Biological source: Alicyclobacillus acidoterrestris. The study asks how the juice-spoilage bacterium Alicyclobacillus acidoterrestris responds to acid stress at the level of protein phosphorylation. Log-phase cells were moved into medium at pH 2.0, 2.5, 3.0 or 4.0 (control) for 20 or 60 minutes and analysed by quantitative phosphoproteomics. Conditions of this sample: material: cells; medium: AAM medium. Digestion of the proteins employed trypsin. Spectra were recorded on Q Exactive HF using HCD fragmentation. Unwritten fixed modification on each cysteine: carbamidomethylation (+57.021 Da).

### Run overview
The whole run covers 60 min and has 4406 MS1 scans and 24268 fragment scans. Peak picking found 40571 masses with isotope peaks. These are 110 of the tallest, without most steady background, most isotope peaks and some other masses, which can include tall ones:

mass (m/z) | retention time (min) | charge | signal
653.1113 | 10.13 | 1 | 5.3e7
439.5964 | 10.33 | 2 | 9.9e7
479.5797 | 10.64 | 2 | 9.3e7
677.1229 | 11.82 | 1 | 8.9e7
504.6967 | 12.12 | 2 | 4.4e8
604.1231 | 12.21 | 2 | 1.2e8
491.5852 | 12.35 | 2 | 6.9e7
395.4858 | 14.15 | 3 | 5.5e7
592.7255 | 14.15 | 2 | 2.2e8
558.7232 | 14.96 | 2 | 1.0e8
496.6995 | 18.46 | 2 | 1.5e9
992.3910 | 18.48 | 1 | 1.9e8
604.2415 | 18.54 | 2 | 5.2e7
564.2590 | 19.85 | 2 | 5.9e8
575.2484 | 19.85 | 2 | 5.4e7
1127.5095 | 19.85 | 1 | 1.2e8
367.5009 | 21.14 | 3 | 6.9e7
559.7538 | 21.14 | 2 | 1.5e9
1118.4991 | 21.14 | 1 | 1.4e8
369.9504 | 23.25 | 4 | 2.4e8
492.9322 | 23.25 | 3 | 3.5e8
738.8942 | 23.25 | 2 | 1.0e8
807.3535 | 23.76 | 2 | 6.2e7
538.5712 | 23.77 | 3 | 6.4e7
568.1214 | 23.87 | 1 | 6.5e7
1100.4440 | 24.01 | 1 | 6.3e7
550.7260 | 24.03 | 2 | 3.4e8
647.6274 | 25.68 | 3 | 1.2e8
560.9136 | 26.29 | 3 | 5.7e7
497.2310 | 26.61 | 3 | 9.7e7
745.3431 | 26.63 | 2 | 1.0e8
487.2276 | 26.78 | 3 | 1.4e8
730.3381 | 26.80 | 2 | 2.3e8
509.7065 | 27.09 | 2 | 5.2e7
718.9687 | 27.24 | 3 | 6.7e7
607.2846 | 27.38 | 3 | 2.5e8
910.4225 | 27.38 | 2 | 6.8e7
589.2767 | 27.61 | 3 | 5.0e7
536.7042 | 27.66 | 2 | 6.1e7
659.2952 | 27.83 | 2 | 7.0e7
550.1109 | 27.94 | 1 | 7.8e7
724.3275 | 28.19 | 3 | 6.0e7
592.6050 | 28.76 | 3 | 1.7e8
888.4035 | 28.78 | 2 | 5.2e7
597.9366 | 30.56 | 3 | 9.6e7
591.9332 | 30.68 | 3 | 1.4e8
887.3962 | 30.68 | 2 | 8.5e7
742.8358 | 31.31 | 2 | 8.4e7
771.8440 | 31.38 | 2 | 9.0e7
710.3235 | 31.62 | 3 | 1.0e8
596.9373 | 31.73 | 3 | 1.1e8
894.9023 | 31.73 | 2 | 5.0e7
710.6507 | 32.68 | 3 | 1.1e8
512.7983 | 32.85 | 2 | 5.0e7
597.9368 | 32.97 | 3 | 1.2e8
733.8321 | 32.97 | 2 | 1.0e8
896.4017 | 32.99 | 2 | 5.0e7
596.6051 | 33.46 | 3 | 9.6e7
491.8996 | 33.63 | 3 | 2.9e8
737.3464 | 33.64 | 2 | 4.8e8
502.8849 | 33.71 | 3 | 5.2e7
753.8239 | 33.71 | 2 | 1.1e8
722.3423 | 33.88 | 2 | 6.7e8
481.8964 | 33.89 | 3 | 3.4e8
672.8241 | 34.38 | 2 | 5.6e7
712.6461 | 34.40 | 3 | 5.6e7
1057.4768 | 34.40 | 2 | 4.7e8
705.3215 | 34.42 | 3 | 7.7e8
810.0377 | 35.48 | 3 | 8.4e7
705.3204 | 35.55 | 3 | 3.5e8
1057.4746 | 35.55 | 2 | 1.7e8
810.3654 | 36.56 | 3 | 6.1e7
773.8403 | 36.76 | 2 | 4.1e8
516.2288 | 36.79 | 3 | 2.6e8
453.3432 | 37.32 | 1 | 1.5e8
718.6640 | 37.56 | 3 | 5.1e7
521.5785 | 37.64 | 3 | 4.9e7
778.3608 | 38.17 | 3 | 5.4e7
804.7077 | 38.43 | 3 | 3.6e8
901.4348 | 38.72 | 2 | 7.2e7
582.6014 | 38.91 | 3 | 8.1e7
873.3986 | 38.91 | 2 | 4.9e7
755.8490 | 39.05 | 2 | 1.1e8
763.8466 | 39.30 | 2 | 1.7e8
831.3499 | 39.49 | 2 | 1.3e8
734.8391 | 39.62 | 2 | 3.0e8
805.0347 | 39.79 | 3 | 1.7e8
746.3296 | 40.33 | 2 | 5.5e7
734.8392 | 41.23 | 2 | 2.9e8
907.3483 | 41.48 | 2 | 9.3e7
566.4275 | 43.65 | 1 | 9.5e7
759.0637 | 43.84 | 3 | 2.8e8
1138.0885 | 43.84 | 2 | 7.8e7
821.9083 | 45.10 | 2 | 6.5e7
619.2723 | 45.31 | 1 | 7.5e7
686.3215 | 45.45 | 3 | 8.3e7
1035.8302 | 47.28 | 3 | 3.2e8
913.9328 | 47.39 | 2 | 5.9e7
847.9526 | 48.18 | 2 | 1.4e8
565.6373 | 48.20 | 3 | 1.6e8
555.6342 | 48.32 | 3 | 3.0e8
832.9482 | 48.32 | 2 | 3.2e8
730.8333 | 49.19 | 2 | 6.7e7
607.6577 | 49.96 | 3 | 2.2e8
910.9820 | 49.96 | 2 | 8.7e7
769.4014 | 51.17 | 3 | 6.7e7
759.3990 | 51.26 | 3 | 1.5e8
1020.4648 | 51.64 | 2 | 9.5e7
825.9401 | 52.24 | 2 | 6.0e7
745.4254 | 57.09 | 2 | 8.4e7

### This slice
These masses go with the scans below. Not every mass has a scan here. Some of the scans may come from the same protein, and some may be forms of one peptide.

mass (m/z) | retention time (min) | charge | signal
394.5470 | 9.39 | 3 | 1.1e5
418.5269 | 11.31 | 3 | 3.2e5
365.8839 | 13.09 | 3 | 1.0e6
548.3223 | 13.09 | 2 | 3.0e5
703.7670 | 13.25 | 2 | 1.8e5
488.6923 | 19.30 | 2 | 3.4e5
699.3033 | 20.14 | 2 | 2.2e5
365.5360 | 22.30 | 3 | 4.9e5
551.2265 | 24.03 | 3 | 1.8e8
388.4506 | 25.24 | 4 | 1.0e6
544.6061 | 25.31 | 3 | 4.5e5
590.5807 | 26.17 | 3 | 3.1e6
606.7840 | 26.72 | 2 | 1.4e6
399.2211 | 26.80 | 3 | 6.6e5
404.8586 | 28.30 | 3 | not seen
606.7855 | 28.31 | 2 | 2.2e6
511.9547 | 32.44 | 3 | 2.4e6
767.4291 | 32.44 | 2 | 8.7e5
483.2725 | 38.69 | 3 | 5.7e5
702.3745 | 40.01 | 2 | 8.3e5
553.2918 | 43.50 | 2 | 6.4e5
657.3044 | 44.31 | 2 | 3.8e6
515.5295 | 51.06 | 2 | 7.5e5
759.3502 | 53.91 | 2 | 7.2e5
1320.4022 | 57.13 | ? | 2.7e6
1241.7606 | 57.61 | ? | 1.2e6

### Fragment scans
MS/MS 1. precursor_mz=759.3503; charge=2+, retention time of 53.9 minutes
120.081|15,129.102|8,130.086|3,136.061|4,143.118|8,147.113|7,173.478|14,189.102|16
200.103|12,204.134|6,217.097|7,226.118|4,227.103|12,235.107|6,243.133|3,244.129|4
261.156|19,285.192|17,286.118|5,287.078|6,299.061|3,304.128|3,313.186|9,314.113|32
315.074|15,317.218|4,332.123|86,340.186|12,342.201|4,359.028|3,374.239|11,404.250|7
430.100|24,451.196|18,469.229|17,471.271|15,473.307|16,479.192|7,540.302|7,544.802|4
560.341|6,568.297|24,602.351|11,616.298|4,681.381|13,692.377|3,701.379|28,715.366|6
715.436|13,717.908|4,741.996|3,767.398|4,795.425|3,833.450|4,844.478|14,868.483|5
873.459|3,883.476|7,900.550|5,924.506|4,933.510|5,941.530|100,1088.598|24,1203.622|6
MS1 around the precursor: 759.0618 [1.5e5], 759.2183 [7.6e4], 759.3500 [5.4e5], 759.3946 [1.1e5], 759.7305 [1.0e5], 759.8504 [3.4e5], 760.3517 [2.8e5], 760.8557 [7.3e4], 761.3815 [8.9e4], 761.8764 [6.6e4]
Plausible peptides:
1. S[+79.9663]FDFPEIEVINK	0.99
Protein: Cof-type HAD-IIB family hydrolase (K1I37_10830, T0CY34)
Assignments: 147.11 y1, 261.16 y2, 374.24 y3, 473.31 y4, 602.35 y5, 715.44 y6, 844.48 y7, 941.53 y8, 471.27 y8++, 1088.60 y9, 544.80 y9++, 1203.62 y10, 315.07 b2, 430.10 b3, 129.10 y1-H2O, 130.09 y1-NH3, 244.13 y2-NH3, 924.51 y8-NH3, 217.10 b2-H3PO4, 332.12 b3-H3PO4, 479.19 b4-H3PO4, 287.08 a2, 227.10 int(PE), 243.13 int(EI), 340.19 int(PEI), 342.20 int(IEV), 469.23 int(PEIE), 568.30 int(PEIEV), 681.38 int(PEIEVI), 120.08 F immonium

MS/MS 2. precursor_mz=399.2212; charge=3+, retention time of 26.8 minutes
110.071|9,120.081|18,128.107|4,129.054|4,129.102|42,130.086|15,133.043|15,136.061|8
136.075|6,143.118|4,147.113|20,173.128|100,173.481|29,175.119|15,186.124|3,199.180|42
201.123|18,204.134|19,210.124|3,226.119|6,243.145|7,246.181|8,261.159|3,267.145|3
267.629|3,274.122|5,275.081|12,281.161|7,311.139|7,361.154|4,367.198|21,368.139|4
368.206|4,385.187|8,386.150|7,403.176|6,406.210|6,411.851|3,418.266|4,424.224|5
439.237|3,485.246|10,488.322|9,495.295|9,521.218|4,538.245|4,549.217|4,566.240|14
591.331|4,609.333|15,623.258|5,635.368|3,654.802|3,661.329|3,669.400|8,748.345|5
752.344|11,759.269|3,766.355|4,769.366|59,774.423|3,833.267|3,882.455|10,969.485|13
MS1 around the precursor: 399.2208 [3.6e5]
Plausible peptides:
1. IISLCNKYGK	0.99
Protein: Pyruvate kinase (pyk, T0BTR7)
Assignments: 147.11 y1, 204.13 y2, 367.20 y3, 495.30 y4, 609.33 y5, 769.37 y6, 385.19 y6++, 882.46 y7, 969.49 y8, 485.25 y8++, 129.10 y1-H2O, 130.09 y1-NH3, 186.12 y2-H2O, 752.34 y6-NH3, 199.18 a2, 361.15 int(SLC), 403.18 int(CNK), 406.21 int(NKY), 566.24 int(CNKY), 133.04 C(cam) immonium, 136.08 Y immonium

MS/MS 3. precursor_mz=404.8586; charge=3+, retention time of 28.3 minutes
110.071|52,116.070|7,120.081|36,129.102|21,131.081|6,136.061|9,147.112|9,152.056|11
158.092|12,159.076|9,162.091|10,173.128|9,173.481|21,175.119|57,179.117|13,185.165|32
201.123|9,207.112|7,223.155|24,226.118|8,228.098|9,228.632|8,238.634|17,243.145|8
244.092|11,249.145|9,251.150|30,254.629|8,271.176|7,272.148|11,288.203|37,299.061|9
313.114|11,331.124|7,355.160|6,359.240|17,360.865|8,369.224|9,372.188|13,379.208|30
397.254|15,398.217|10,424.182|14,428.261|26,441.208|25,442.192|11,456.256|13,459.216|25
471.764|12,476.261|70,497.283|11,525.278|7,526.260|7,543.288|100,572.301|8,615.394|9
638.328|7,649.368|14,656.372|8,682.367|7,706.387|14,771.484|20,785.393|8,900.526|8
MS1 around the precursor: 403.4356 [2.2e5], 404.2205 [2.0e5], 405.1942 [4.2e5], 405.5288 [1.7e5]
Plausible peptides:
1. KNESLDS[+79.9663]ALR	0.99
Protein: Small ribosomal subunit protein bS21 (rpsU, T0CII8)
Assignments: 175.12 y1, 288.20 y2, 359.24 y3, 243.15 b2, 372.19 b3, 459.22 b4, 572.30 b5, 158.09 y1-NH3, 271.18 y2-NH3, 428.26 y4-H3PO4, 543.29 y5-H3PO4, 272.15 y5-H3PO4++, 656.37 y6-H3PO4, 226.12 b2-NH3, 355.16 b3-NH3, 441.21 b4-H2O, 442.19 b4-NH3, 313.11 int(NES-H2O), 331.12 int(NES)

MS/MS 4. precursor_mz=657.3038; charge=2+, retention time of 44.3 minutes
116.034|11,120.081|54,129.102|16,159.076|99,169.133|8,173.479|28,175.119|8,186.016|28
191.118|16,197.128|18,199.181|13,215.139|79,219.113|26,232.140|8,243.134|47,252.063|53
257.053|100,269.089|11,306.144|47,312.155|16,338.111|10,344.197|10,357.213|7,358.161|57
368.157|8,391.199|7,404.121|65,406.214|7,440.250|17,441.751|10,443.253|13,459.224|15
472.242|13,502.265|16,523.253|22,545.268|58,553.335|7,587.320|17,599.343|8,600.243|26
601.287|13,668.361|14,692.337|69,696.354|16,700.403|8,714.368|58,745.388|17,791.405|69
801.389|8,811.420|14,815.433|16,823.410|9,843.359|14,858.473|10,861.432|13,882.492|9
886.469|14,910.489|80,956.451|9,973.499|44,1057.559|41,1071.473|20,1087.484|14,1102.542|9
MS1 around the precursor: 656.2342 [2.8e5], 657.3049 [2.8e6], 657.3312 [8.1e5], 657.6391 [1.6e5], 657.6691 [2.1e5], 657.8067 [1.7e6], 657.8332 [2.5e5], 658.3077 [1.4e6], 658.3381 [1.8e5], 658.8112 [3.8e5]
Plausible peptides:
1. LEDLKDPVFAS[+79.9663]	0.99
Protein: Fumarate hydratase class I (K1I37_05340, T0BXR2)
Assignments: 186.02 y1, 257.05 y2, 404.12 y3, 600.24 y5, 843.36 y7, 956.45 y8, 1071.47 y9, 243.13 b2, 358.16 b3, 599.34 b5, 714.37 b6, 811.42 b7, 406.21 b7++, 910.49 b8, 1057.56 b9, 159.08 y2-H3PO4, 306.14 y3-H3PO4, 502.27 y5-H3PO4, 745.39 y7-H3PO4, 858.47 y8-H3PO4, 973.50 y9-H3PO4, 1102.54 y10-H3PO4, 696.35 b6-H2O, 215.14 a2, 882.49 a8, 169.13 int(PV-CO), 191.12 int(FA-CO), 197.13 int(PV), 219.11 int(FA), 312.16 int(DPV), 344.20 int(PVF), 357.21 int(DLK), 440.25 int(KDPV), 459.22 int(DPVF), 472.24 int(DLKD), 120.08 F immonium

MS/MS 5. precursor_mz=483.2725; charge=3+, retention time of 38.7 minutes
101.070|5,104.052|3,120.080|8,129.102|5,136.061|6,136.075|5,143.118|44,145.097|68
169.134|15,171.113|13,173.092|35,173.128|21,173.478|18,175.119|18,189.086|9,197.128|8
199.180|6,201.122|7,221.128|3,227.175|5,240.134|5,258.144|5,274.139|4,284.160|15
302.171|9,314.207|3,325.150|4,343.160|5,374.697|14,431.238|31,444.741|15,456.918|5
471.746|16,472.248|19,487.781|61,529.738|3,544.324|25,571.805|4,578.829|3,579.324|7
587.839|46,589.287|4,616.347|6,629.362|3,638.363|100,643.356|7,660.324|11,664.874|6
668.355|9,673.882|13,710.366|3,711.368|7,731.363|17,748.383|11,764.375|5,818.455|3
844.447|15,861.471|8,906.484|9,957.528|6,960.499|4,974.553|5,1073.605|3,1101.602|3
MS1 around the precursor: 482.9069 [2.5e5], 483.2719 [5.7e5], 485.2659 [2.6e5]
Plausible peptides:
1. TATSIILAAGRSMR	0.99
Protein: Phosphocholine cytidylyltransferase family protein (K1I37_07490, T0D4K6)
Assignments: 175.12 y1, 748.38 y7, 374.70 y7++, 861.47 y8, 431.24 y8++, 974.55 y9, 487.78 y9++, 544.32 y10++, 587.84 y11++, 638.36 y12++, 673.88 y13++, 173.09 b2, 274.14 b3, 589.29 y5-NH3, 660.32 y6-NH3, 731.36 y7-NH3, 844.45 y8-NH3, 957.53 y9-NH3, 578.83 y11-H2O++, 579.32 y11-NH3++, 629.36 y12-H2O++, 664.87 y13-H2O++, 343.16 b4-H2O, 145.10 a2, 173.13 int(SI-CO), 189.09 int(TS), 199.18 int(II-CO), 201.12 int(SI), 227.18 int(II), 284.16 int(TSI-H2O), 302.17 int(TSI), 314.21 int(SII), 104.05 M immonium

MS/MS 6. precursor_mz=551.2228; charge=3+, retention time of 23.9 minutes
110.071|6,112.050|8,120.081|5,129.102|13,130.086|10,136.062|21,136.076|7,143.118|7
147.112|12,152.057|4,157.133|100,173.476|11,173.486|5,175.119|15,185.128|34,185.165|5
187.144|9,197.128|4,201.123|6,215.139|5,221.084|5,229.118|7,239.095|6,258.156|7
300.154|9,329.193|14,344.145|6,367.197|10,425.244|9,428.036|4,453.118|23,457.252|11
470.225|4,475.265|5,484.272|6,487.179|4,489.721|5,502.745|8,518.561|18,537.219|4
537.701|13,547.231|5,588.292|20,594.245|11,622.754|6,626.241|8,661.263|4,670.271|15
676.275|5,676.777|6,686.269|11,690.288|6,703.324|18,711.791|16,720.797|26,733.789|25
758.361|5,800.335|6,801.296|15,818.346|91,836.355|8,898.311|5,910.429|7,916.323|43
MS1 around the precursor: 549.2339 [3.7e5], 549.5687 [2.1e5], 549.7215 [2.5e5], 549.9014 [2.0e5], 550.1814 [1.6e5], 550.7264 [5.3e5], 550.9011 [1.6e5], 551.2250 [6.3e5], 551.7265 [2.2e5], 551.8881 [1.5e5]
Plausible peptides: not identified

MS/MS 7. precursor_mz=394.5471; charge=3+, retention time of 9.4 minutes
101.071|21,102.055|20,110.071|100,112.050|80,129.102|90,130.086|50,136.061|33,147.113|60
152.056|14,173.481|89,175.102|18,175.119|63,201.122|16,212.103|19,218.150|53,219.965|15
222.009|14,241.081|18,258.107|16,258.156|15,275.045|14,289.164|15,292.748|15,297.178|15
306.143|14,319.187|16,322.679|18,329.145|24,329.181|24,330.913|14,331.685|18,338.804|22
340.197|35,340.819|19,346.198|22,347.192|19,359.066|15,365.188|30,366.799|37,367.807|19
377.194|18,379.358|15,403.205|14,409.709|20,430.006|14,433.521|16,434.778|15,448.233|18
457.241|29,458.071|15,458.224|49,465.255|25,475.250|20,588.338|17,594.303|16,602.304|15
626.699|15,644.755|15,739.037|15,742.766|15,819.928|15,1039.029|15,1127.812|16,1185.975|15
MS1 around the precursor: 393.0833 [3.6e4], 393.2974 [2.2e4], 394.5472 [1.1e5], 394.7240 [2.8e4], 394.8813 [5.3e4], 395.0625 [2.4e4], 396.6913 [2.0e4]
Plausible peptides:
1. HKAQELQEAK	0.98
Protein: Large ribosomal subunit protein bL9 (rplI, T0BZY6)
Assignments: 147.11 y1, 218.15 y2, 347.19 y3, 475.25 y4, 588.34 y5, 465.26 b4, 594.30 b5, 129.10 y1-H2O, 130.09 y1-NH3, 201.12 y2-NH3, 329.18 y3-H2O, 457.24 y4-H2O, 458.22 y4-NH3, 319.19 b3-H2O, 448.23 b4-NH3, 409.71 b7-NH3++, 329.15 int(AQE), 101.07 Q immonium, 102.06 E immonium, 110.07 H immonium

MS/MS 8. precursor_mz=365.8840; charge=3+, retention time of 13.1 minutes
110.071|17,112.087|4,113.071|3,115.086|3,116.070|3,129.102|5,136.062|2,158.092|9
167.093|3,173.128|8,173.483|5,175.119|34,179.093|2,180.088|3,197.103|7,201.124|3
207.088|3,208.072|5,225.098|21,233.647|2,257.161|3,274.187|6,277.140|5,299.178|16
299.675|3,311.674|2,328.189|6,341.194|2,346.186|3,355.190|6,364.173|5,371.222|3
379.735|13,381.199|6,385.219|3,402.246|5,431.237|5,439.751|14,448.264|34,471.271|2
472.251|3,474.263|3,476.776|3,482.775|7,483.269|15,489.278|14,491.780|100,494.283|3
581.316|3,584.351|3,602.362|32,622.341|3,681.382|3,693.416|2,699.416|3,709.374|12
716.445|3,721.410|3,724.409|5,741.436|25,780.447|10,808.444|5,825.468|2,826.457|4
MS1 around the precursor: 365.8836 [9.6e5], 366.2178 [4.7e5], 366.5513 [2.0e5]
Plausible peptides:
1. LSHRLSQVR	0.99
Protein: S-adenosylmethionine synthase (metK, T0BRG5)
Assignments: 175.12 y1, 274.19 y2, 402.25 y3, 489.28 y4, 602.36 y5, 379.74 y6++, 448.26 y7++, 299.18 y7+++, 491.78 y8++, 328.19 y8+++, 201.12 b2, 494.28 b4, 158.09 y1-NH3, 257.16 y2-NH3, 385.22 y3-NH3, 471.27 y4-H2O, 472.25 y4-NH3, 584.35 y5-H2O, 741.44 y6-NH3, 371.22 y6-NH3++, 439.75 y7-NH3++, 482.78 y8-H2O++, 483.27 y8-NH3++, 173.13 a2, 197.10 int(SH-CO), 207.09 int(SH-H2O), 225.10 int(SH), 381.20 int(SHR), 110.07 H immonium, 112.09 R-NH3 immonium

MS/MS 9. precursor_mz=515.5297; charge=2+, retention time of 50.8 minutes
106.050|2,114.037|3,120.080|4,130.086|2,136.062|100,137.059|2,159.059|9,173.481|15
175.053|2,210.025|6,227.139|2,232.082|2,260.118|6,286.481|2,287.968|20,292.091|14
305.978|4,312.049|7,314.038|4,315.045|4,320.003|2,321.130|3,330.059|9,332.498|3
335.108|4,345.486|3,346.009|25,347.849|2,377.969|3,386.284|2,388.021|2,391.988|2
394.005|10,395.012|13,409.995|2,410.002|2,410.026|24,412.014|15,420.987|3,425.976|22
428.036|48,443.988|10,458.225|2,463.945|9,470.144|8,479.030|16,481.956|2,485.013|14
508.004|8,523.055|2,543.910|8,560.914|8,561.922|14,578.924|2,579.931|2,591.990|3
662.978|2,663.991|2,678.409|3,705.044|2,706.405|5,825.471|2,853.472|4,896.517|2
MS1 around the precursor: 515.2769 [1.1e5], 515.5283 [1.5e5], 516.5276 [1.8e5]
Plausible peptides: unidentified

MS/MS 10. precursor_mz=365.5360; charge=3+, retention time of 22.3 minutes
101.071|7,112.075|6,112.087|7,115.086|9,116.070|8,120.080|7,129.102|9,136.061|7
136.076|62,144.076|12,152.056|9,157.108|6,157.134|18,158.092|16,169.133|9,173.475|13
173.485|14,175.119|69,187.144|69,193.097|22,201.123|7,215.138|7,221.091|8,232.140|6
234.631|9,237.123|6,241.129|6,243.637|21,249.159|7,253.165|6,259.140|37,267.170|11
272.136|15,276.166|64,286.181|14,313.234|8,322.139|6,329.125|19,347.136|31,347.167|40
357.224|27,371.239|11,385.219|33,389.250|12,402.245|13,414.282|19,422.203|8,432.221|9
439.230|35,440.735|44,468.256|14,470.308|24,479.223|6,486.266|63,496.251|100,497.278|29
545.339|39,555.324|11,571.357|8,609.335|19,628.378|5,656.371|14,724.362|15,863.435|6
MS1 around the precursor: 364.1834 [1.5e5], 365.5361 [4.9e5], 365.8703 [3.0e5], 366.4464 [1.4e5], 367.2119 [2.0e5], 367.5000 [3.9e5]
Plausible peptides:
1. TIRDIGYTR	0.99
Protein: S-adenosylmethionine synthase (metK, T0BRG5)
Assignments: 175.12 y1, 276.17 y2, 439.23 y3, 496.25 y4, 609.34 y5, 724.36 y6, 440.74 y7++, 497.28 y8++, 215.14 b2, 371.24 b3, 486.27 b4, 243.64 b4++, 656.37 b6, 157.11 y1-H2O, 158.09 y1-NH3, 259.14 y2-NH3, 422.20 y3-NH3, 479.22 y4-NH3, 863.44 y7-NH3, 432.22 y7-NH3++, 468.26 b4-H2O, 234.63 b4-H2O++, 187.14 a2, 628.38 a6, 193.10 int(GY-CO), 221.09 int(GY), 272.14 int(RD), 322.14 int(GYT), 385.22 int(IRD), 112.09 R-NH3 immonium, 136.08 Y immonium

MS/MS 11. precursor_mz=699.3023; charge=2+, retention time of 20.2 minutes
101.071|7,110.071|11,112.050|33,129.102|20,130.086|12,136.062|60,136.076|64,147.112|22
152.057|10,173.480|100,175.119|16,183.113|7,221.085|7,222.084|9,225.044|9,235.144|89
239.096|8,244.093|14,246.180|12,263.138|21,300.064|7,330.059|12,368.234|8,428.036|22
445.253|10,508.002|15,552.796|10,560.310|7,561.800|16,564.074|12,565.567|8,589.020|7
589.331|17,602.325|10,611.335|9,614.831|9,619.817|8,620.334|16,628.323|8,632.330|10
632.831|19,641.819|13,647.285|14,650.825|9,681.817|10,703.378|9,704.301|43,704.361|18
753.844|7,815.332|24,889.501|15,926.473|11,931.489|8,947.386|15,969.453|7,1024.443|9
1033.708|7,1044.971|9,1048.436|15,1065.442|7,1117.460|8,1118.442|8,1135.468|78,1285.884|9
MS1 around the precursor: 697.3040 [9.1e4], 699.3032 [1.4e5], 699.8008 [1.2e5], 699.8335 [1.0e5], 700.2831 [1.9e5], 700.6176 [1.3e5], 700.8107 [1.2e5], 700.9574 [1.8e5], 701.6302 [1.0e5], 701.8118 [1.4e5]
Plausible peptides:
1. YVSTDQGGTY[+79.9663]VK	0.98
Protein: Late competence development ComFB family protein (K1I37_01160, A0A9E6ZHP7)
Assignments: 147.11 y1, 246.18 y2, 647.29 y5, 704.30 y6, 947.39 y8, 1048.44 y9, 1135.47 y10, 263.14 b2, 129.10 y1-H2O, 130.09 y1-NH3, 815.33 y7-NH3, 1117.46 y10-H2O, 1118.44 y10-NH3, 235.14 a2, 101.07 Q immonium, 136.08 Y immonium

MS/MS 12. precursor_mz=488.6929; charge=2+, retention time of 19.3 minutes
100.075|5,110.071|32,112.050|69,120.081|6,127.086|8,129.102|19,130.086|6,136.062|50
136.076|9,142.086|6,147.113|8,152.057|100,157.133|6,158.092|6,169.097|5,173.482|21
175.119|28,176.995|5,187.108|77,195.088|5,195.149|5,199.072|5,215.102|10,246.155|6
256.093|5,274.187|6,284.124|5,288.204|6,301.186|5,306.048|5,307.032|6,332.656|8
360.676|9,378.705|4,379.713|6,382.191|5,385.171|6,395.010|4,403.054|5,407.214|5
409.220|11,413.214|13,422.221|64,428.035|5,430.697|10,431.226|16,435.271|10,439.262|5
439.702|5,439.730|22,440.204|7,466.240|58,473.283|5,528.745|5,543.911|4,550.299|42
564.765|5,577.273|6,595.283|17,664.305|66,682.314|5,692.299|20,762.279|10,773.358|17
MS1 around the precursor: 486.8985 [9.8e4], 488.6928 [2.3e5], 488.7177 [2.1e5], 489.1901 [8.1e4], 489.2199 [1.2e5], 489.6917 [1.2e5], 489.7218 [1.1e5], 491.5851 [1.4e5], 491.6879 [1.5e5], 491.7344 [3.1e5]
Plausible peptides:
1. DVS[+79.9663]EGYAR	0.99
Protein: Large ribosomal subunit protein bL9 (rplI, T0BZY6)
Assignments: 175.12 y1, 246.16 y2, 409.22 y3, 466.24 y4, 595.28 y5, 762.28 y6, 215.10 b2, 158.09 y1-NH3, 577.27 y5-H2O, 664.31 y6-H3PO4, 332.66 y6-H3PO4++, 382.19 y7-H3PO4++, 284.12 b3-H3PO4, 187.11 a2, 439.70 precursor-H3PO4++, 136.08 Y immonium

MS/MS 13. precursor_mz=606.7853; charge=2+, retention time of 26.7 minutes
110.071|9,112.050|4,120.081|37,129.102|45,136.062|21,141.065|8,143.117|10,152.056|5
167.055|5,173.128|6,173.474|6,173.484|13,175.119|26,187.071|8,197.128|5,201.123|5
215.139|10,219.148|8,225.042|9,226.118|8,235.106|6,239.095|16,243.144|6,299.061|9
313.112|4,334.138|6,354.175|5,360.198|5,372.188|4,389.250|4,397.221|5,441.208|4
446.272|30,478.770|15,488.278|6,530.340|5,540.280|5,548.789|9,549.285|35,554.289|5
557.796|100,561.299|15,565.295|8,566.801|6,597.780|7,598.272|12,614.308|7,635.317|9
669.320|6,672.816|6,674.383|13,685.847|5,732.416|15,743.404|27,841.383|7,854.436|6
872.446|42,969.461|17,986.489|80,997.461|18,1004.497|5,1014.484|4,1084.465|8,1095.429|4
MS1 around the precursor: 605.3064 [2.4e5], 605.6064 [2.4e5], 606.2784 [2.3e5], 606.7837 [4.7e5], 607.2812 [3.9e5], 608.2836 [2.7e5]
The same neutral mass as scan 3, in a different charge state, but 2 min earlier. A modification may sit on another residue here, which would move the fragments between the two sites. Shared peaks include scan 3's b2, b3 and y1.
Plausible peptides:
1. KNES[+79.9663]LDSALR	0.99
Protein: Small ribosomal subunit protein bS21 (rpsU, T0CII8)
Assignments: 175.12 y1, 446.27 y4, 561.30 y5, 674.38 y6, 841.38 y7, 1084.47 y9, 243.14 b2, 372.19 b3, 743.40 y7-H3PO4, 872.45 y8-H3PO4, 986.49 y9-H3PO4, 226.12 b2-NH3, 354.18 b3-H2O, 441.21 b4-H3PO4, 554.29 b5-H3PO4, 669.32 b6-H3PO4, 557.80 precursor-H3PO4++, 597.78 precursor-H2O++, 598.27 precursor-NH3++

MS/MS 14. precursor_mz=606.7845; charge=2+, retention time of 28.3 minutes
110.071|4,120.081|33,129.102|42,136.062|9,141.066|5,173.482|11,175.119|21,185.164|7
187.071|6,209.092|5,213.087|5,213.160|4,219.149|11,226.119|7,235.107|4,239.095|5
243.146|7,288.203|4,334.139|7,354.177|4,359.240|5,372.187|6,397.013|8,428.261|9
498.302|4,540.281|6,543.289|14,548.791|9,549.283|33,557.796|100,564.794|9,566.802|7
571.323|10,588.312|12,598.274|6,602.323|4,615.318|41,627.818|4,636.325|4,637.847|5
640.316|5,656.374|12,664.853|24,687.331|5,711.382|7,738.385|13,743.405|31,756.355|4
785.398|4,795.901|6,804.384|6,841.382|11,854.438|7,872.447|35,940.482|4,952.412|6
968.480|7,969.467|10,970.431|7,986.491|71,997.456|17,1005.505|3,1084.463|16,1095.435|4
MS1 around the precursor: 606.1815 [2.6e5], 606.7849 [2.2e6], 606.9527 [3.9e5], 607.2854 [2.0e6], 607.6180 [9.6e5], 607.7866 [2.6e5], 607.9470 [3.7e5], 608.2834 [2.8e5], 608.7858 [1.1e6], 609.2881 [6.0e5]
Same neutral mass as scan 3, at another charge and at about the same time. The peaks in common include scan 3's b2, b3, y1, y2 and y3.
Plausible peptides:
1. KNESLDS[+79.9663]ALR	0.99
Protein: Small ribosomal subunit protein bS21 (rpsU, T0CII8)
Assignments: 175.12 y1, 288.20 y2, 359.24 y3, 841.38 y7, 970.43 y8, 1084.46 y9, 243.15 b2, 372.19 b3, 687.33 b6, 428.26 y4-H3PO4, 543.29 y5-H3PO4, 656.37 y6-H3PO4, 743.41 y7-H3PO4, 872.45 y8-H3PO4, 952.41 y8-H2O, 986.49 y9-H3PO4, 226.12 b2-NH3, 354.18 b3-H2O, 756.36 b7-H3PO4, 940.48 b9-H3PO4, 557.80 precursor-H3PO4++, 598.27 precursor-NH3++

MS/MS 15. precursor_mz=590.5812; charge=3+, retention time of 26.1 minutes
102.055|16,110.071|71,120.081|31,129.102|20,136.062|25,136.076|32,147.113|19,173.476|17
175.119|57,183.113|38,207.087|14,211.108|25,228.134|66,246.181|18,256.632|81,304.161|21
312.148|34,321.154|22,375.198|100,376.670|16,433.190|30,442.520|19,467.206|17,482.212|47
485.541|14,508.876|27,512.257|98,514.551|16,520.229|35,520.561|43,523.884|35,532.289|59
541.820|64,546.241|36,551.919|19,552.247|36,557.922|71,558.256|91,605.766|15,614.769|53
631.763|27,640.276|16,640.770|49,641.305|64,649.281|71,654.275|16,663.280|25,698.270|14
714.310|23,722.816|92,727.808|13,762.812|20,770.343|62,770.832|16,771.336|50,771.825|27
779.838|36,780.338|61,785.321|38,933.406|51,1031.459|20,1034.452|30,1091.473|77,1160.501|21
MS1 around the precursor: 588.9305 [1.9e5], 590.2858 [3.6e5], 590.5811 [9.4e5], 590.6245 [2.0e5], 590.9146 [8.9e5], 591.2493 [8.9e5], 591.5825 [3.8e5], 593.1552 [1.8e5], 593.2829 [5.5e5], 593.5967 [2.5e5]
Plausible peptides:
1. LNFS[+79.9663]HGTYEEHAER	0.99
Protein: Pyruvate kinase (pyk, T0BTR7)
Assignments: 175.12 y1, 304.16 y2, 512.26 y4, 256.63 y4++, 641.31 y5, 321.15 y5++, 770.34 y6, 933.41 y7, 467.21 y7++, 1034.45 y8, 1091.47 y9, 546.24 y9++, 614.77 y10++, 228.13 b2, 375.20 b3, 698.27 b11++, 312.15 y5-H2O++, 376.67 y6-H2O++, 605.77 y10-H2O++, 722.82 y12-H3PO4++, 779.84 y13-H3PO4++, 211.11 b2-NH3, 1031.46 b9-H3PO4, 1160.50 b10-H3PO4, 649.28 b11-H3PO4++, 557.92 precursor-H3PO4+++, 102.06 E immonium, 110.07 H immonium, 120.08 F immonium, 136.08 Y immonium, 558.26 precursor-H3PO4+++ M+1, 780.34 y13-H3PO4++ M+1

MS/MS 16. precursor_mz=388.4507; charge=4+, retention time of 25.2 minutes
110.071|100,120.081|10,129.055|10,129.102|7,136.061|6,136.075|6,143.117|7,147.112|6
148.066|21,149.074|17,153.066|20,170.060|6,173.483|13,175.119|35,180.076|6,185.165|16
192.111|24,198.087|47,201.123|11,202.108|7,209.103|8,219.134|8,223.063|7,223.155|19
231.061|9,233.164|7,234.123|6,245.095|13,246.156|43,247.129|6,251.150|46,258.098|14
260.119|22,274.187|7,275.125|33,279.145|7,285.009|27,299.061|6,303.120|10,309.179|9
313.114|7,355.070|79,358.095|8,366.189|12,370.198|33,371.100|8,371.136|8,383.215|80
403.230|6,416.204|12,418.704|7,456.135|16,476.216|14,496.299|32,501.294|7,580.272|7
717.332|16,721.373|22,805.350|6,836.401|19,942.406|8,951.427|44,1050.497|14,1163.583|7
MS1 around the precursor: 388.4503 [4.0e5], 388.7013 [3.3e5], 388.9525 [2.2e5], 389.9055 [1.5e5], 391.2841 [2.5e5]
Plausible peptides: no reliable match

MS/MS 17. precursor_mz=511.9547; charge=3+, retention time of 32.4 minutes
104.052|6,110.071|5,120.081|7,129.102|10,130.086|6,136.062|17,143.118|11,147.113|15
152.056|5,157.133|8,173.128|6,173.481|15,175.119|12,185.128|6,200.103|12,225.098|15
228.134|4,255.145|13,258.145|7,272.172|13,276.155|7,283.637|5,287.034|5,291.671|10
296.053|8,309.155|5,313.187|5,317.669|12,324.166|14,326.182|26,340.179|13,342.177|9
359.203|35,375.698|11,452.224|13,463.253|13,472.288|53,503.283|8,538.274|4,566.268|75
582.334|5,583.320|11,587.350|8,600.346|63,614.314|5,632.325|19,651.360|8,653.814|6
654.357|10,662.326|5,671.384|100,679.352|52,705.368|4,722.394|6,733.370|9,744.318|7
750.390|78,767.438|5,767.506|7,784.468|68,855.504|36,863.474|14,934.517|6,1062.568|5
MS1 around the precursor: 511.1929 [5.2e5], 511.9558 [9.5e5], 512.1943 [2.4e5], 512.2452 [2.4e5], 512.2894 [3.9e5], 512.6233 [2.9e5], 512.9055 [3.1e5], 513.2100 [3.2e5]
Plausible peptides:
1. SHVQNIAIAQISPR	0.99
Protein: Acyltransferase (K1I37_16140, T0BNK9)
Assignments: 175.12 y1, 272.17 y2, 359.20 y3, 472.29 y4, 600.35 y5, 671.38 y6, 784.47 y7, 855.50 y8, 225.10 b2, 324.17 b3, 452.22 b4, 566.27 b5, 283.64 b5++, 679.35 b6, 340.18 b6++, 750.39 b7, 375.70 b7++, 863.47 b8, 934.52 b9, 1062.57 b10, 255.15 y2-NH3, 342.18 y3-NH3, 228.13 y4-NH3++, 582.33 y5-H2O, 583.32 y5-NH3, 291.67 y5-H2O++, 654.36 y6-NH3, 767.44 y7-NH3, 662.33 b6-NH3, 538.27 a5, 651.36 a6, 722.39 a7, 157.13 int(IA-CO), 185.13 int(IA), 200.10 int(AQ), 313.19 int(IAQ), 110.07 H immonium

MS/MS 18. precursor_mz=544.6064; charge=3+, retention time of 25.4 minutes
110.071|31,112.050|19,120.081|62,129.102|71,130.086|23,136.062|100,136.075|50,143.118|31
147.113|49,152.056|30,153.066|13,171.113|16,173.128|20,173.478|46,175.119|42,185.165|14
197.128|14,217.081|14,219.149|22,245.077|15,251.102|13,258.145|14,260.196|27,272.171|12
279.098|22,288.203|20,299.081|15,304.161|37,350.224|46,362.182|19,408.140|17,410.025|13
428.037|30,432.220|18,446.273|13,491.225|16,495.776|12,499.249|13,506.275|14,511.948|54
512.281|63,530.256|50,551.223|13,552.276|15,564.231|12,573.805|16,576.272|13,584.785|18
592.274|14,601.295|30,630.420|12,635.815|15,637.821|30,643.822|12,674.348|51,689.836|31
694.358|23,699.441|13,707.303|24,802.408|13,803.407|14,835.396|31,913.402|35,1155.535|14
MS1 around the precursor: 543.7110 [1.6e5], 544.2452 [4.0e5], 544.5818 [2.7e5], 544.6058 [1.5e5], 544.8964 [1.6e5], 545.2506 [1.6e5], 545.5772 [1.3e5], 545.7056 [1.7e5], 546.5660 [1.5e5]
Plausible peptides:
1. [-17.0265]-QIHETDKS[+79.9663]KIEIK	0.95
Protein: 2,3,4,5-tetrahydropyridine-2,6-dicarboxylate N-acetyltransferase (dapD, T0BP66)
Assignments: 147.11 y1, 260.20 y2, 630.42 y5, 635.82 y10++, 362.18 b3, 491.23 b4, 592.27 b5, 707.30 b6, 835.40 b7, 129.10 y1-H2O, 130.09 y1-NH3, 699.44 y6-H3PO4, 350.22 y6-H3PO4++, 637.82 b11-H3PO4++, 694.36 b12-H3PO4++, 197.13 a2, 511.95 precursor-H3PO4+++, 110.07 H immonium, 512.28 precursor-H3PO4+++ M+1

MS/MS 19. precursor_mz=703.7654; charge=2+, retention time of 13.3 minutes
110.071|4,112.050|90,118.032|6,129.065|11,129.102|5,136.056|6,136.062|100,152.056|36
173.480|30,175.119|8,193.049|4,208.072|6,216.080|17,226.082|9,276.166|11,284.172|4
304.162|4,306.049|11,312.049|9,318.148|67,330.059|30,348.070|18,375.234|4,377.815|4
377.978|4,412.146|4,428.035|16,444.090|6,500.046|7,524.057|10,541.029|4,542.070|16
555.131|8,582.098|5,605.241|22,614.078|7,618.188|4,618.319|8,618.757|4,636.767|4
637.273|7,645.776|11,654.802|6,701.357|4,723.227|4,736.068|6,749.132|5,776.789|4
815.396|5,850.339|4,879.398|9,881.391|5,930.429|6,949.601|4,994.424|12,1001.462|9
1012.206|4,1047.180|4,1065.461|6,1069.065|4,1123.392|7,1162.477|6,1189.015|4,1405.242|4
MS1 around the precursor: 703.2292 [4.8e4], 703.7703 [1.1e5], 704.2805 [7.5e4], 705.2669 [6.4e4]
Plausible peptides:
1. S[+79.9663]SSADNM[+15.9949]NEVTR	0.50
2. SSS[+79.9663]ADNM[+15.9949]NEVTR	0.20
3. SS[+79.9663]SADNM[+15.9949]NEVTR	0.15
Protein: UPF0122 protein K1I37_09515 (K1I37_09515, A0A9E7D195)
Assignments (best match): 175.12 y1, 276.17 y2, 375.23 y3, 618.32 y5, 879.40 y7, 994.42 y8, 1065.46 y9, 701.36 y6-CH4SO, 815.40 y7-CH4SO, 930.43 y8-CH4SO, 1001.46 y9-CH4SO

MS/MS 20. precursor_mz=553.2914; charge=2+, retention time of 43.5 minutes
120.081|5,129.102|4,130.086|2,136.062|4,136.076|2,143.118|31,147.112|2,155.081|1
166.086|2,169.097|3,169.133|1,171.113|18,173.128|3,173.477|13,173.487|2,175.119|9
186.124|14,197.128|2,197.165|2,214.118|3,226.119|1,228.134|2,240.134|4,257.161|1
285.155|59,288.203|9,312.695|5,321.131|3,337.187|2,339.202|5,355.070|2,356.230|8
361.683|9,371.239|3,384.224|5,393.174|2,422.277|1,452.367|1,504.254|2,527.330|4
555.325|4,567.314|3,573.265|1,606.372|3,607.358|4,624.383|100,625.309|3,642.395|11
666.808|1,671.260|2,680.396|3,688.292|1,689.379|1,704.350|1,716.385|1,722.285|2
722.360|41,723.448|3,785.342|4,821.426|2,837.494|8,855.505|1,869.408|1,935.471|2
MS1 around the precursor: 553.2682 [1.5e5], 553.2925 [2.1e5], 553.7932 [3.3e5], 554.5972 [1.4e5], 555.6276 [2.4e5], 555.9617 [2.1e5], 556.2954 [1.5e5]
Plausible peptides:
1. GINVPGVT[+79.9663]LR	0.99
Protein: Pyruvate kinase (pyk, T0BTR7)
Assignments: 175.12 y1, 288.20 y2, 625.31 y5, 722.36 y6, 361.68 y6++, 821.43 y7, 935.47 y8, 171.11 b2, 285.16 b3, 384.22 b4, 371.24 y3-H3PO4, 527.33 y5-H3PO4, 624.38 y6-H3PO4, 704.35 y6-H2O, 312.70 y6-H3PO4++, 723.45 y7-H3PO4, 837.49 y8-H3PO4, 143.12 a2, 257.16 a3, 356.23 a4, 155.08 int(PG), 169.13 int(VP-CO), 186.12 int(NV-CO), 197.13 int(VP), 214.12 int(NV), 228.13 int(IN)

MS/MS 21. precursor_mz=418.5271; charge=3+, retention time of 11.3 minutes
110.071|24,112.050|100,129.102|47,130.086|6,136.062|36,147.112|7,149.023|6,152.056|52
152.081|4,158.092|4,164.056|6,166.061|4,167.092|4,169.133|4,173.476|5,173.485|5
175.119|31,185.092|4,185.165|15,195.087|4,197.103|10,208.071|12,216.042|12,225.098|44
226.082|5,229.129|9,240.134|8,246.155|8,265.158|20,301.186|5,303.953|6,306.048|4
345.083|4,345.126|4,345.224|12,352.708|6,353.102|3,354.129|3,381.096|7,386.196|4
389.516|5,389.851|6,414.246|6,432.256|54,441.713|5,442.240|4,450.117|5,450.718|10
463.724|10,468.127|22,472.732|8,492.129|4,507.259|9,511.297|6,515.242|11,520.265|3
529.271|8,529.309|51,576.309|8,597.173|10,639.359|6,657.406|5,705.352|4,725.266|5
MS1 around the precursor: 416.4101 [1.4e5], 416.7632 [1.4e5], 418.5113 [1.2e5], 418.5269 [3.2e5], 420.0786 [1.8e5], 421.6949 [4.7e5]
Plausible peptides:
1. SHY[+79.9663]EKPSVAR	0.99
Protein: Small ribosomal subunit protein bS21 (rpsU, T0CII8)
Assignments: 175.12 y1, 246.16 y2, 345.22 y3, 432.26 y4, 529.31 y5, 265.16 y5++, 657.41 y6, 515.24 y8++, 389.52 y9+++, 225.10 b2, 468.13 b3, 597.17 b4, 725.27 b5, 158.09 y1-NH3, 229.13 y2-NH3, 414.25 y4-H2O, 511.30 y5-H2O, 450.12 b3-H2O, 354.13 b5-H2O++, 197.10 a2, 185.09 int(PS), 353.10 int(HY[+79.9663]-CO), 381.10 int(HY[+79.9663]), 110.07 H immonium, 216.04 Y(ph) immonium, 389.85 y9+++ M+1

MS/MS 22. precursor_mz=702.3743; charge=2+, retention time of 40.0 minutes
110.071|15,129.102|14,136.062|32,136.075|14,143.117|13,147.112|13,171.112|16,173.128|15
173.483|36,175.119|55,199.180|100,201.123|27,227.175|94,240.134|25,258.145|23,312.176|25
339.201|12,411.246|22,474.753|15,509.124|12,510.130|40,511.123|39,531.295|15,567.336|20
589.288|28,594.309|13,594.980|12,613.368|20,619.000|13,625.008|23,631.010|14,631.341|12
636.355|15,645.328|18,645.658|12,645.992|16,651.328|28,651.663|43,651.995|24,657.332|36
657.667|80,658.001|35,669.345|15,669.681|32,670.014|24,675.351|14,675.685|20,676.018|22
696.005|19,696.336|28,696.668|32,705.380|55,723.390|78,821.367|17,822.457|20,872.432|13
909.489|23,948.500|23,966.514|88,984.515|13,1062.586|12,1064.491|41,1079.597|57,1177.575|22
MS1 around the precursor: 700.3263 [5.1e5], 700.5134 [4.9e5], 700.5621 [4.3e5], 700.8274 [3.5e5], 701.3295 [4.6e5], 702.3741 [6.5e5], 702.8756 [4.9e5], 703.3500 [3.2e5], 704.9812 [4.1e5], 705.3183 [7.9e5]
Plausible peptides:
1. LLLGSVSS[+79.9663]GVVHR	0.95
Protein: Universal stress protein (K1I37_10650, T0CA98)
Assignments: 175.12 y1, 312.18 y2, 411.25 y3, 567.34 y5, 821.37 y7, 1064.49 y10, 1177.58 y11, 589.29 y11++, 227.18 b2, 636.36 y6-H3PO4, 723.39 y7-H3PO4, 822.46 y8-H3PO4, 909.49 y9-H3PO4, 966.51 y10-H3PO4, 1079.60 y11-H3PO4, 199.18 a2, 240.13 int(LGS-H2O), 258.15 int(LGS), 110.07 H immonium

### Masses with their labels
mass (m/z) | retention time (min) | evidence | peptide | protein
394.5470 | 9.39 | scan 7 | HKAQELQEAK | rplI
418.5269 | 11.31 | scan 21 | SHY[+79.9663]EKPSVAR | rpsU
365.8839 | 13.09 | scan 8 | LSHRLSQVR | metK
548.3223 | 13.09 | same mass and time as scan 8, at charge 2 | LSHRLSQVR | metK
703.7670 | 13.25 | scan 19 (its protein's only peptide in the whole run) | S[+79.9663]SSADNM[+15.9949]NEVTR (site uncertain) | UPF0122 protein K1I37_09515 (A0A9E7D195) (rests on one peptide)
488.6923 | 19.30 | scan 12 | DVS[+79.9663]EGYAR | rplI
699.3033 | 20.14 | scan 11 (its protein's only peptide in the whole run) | YVSTDQGGTY[+79.9663]VK | Late competence development ComFB family protein (A0A9E6ZHP7) (rests on one peptide)
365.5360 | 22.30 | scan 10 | TIRDIGYTR | metK
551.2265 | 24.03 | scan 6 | unknown | -
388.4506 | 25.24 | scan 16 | unknown | -
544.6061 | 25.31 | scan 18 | [-17.0265]-QIHETDKS[+79.9663]KIEIK | dapD
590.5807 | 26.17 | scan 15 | LNFS[+79.9663]HGTYEEHAER | pyk
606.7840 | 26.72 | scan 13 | KNES[+79.9663]LDSALR | rpsU
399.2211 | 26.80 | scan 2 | IISLCNKYGK | pyk
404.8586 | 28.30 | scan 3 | KNESLDS[+79.9663]ALR | rpsU
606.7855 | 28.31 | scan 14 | KNESLDS[+79.9663]ALR | rpsU
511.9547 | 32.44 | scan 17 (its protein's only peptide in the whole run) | SHVQNIAIAQISPR | Acyltransferase (T0BNK9) (rests on one peptide)
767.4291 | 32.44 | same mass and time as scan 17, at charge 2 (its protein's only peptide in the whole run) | SHVQNIAIAQISPR | Acyltransferase (T0BNK9) (rests on one peptide)
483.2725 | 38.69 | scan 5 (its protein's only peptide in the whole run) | TATSIILAAGRSMR | Phosphocholine cytidylyltransferase family protein (T0D4K6) (rests on one peptide)
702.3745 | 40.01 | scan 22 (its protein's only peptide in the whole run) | LLLGSVSS[+79.9663]GVVHR | Universal stress protein (T0CA98) (rests on one peptide)
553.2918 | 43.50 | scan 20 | GINVPGVT[+79.9663]LR | pyk
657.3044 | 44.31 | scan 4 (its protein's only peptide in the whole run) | LEDLKDPVFAS[+79.9663] | Fumarate hydratase class I (T0BXR2) (rests on one peptide)
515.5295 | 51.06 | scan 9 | unknown | -
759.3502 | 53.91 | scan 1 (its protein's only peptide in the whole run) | S[+79.9663]FDFPEIEVINK | Cof-type HAD-IIB family hydrolase (T0CY34) (rests on one peptide)
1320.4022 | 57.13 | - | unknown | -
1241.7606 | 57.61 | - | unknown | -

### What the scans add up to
- Scans 2, 15 and 20: 3 peptides of Pyruvate kinase (pyk, T0BTR7). These scans cover residues 33-46, 156-165 and 261-270 of its 585 residues.
- Scans 3, 13, 14 and 21: 2 peptides of Small ribosomal subunit protein bS21 (rpsU, T0CII8). These scans cover residues 8-17 and 36-45 of its 60 residues.
- Scans 7 and 12: 2 peptides of Large ribosomal subunit protein bL9 (rplI, T0BZY6). These scans cover residues 20-27 and 57-66 of its 147 residues.
- Scans 8 and 10: 2 peptides of S-adenosylmethionine synthase (metK, T0BRG5). These scans cover residues 73-81 and 155-163 of its 397 residues.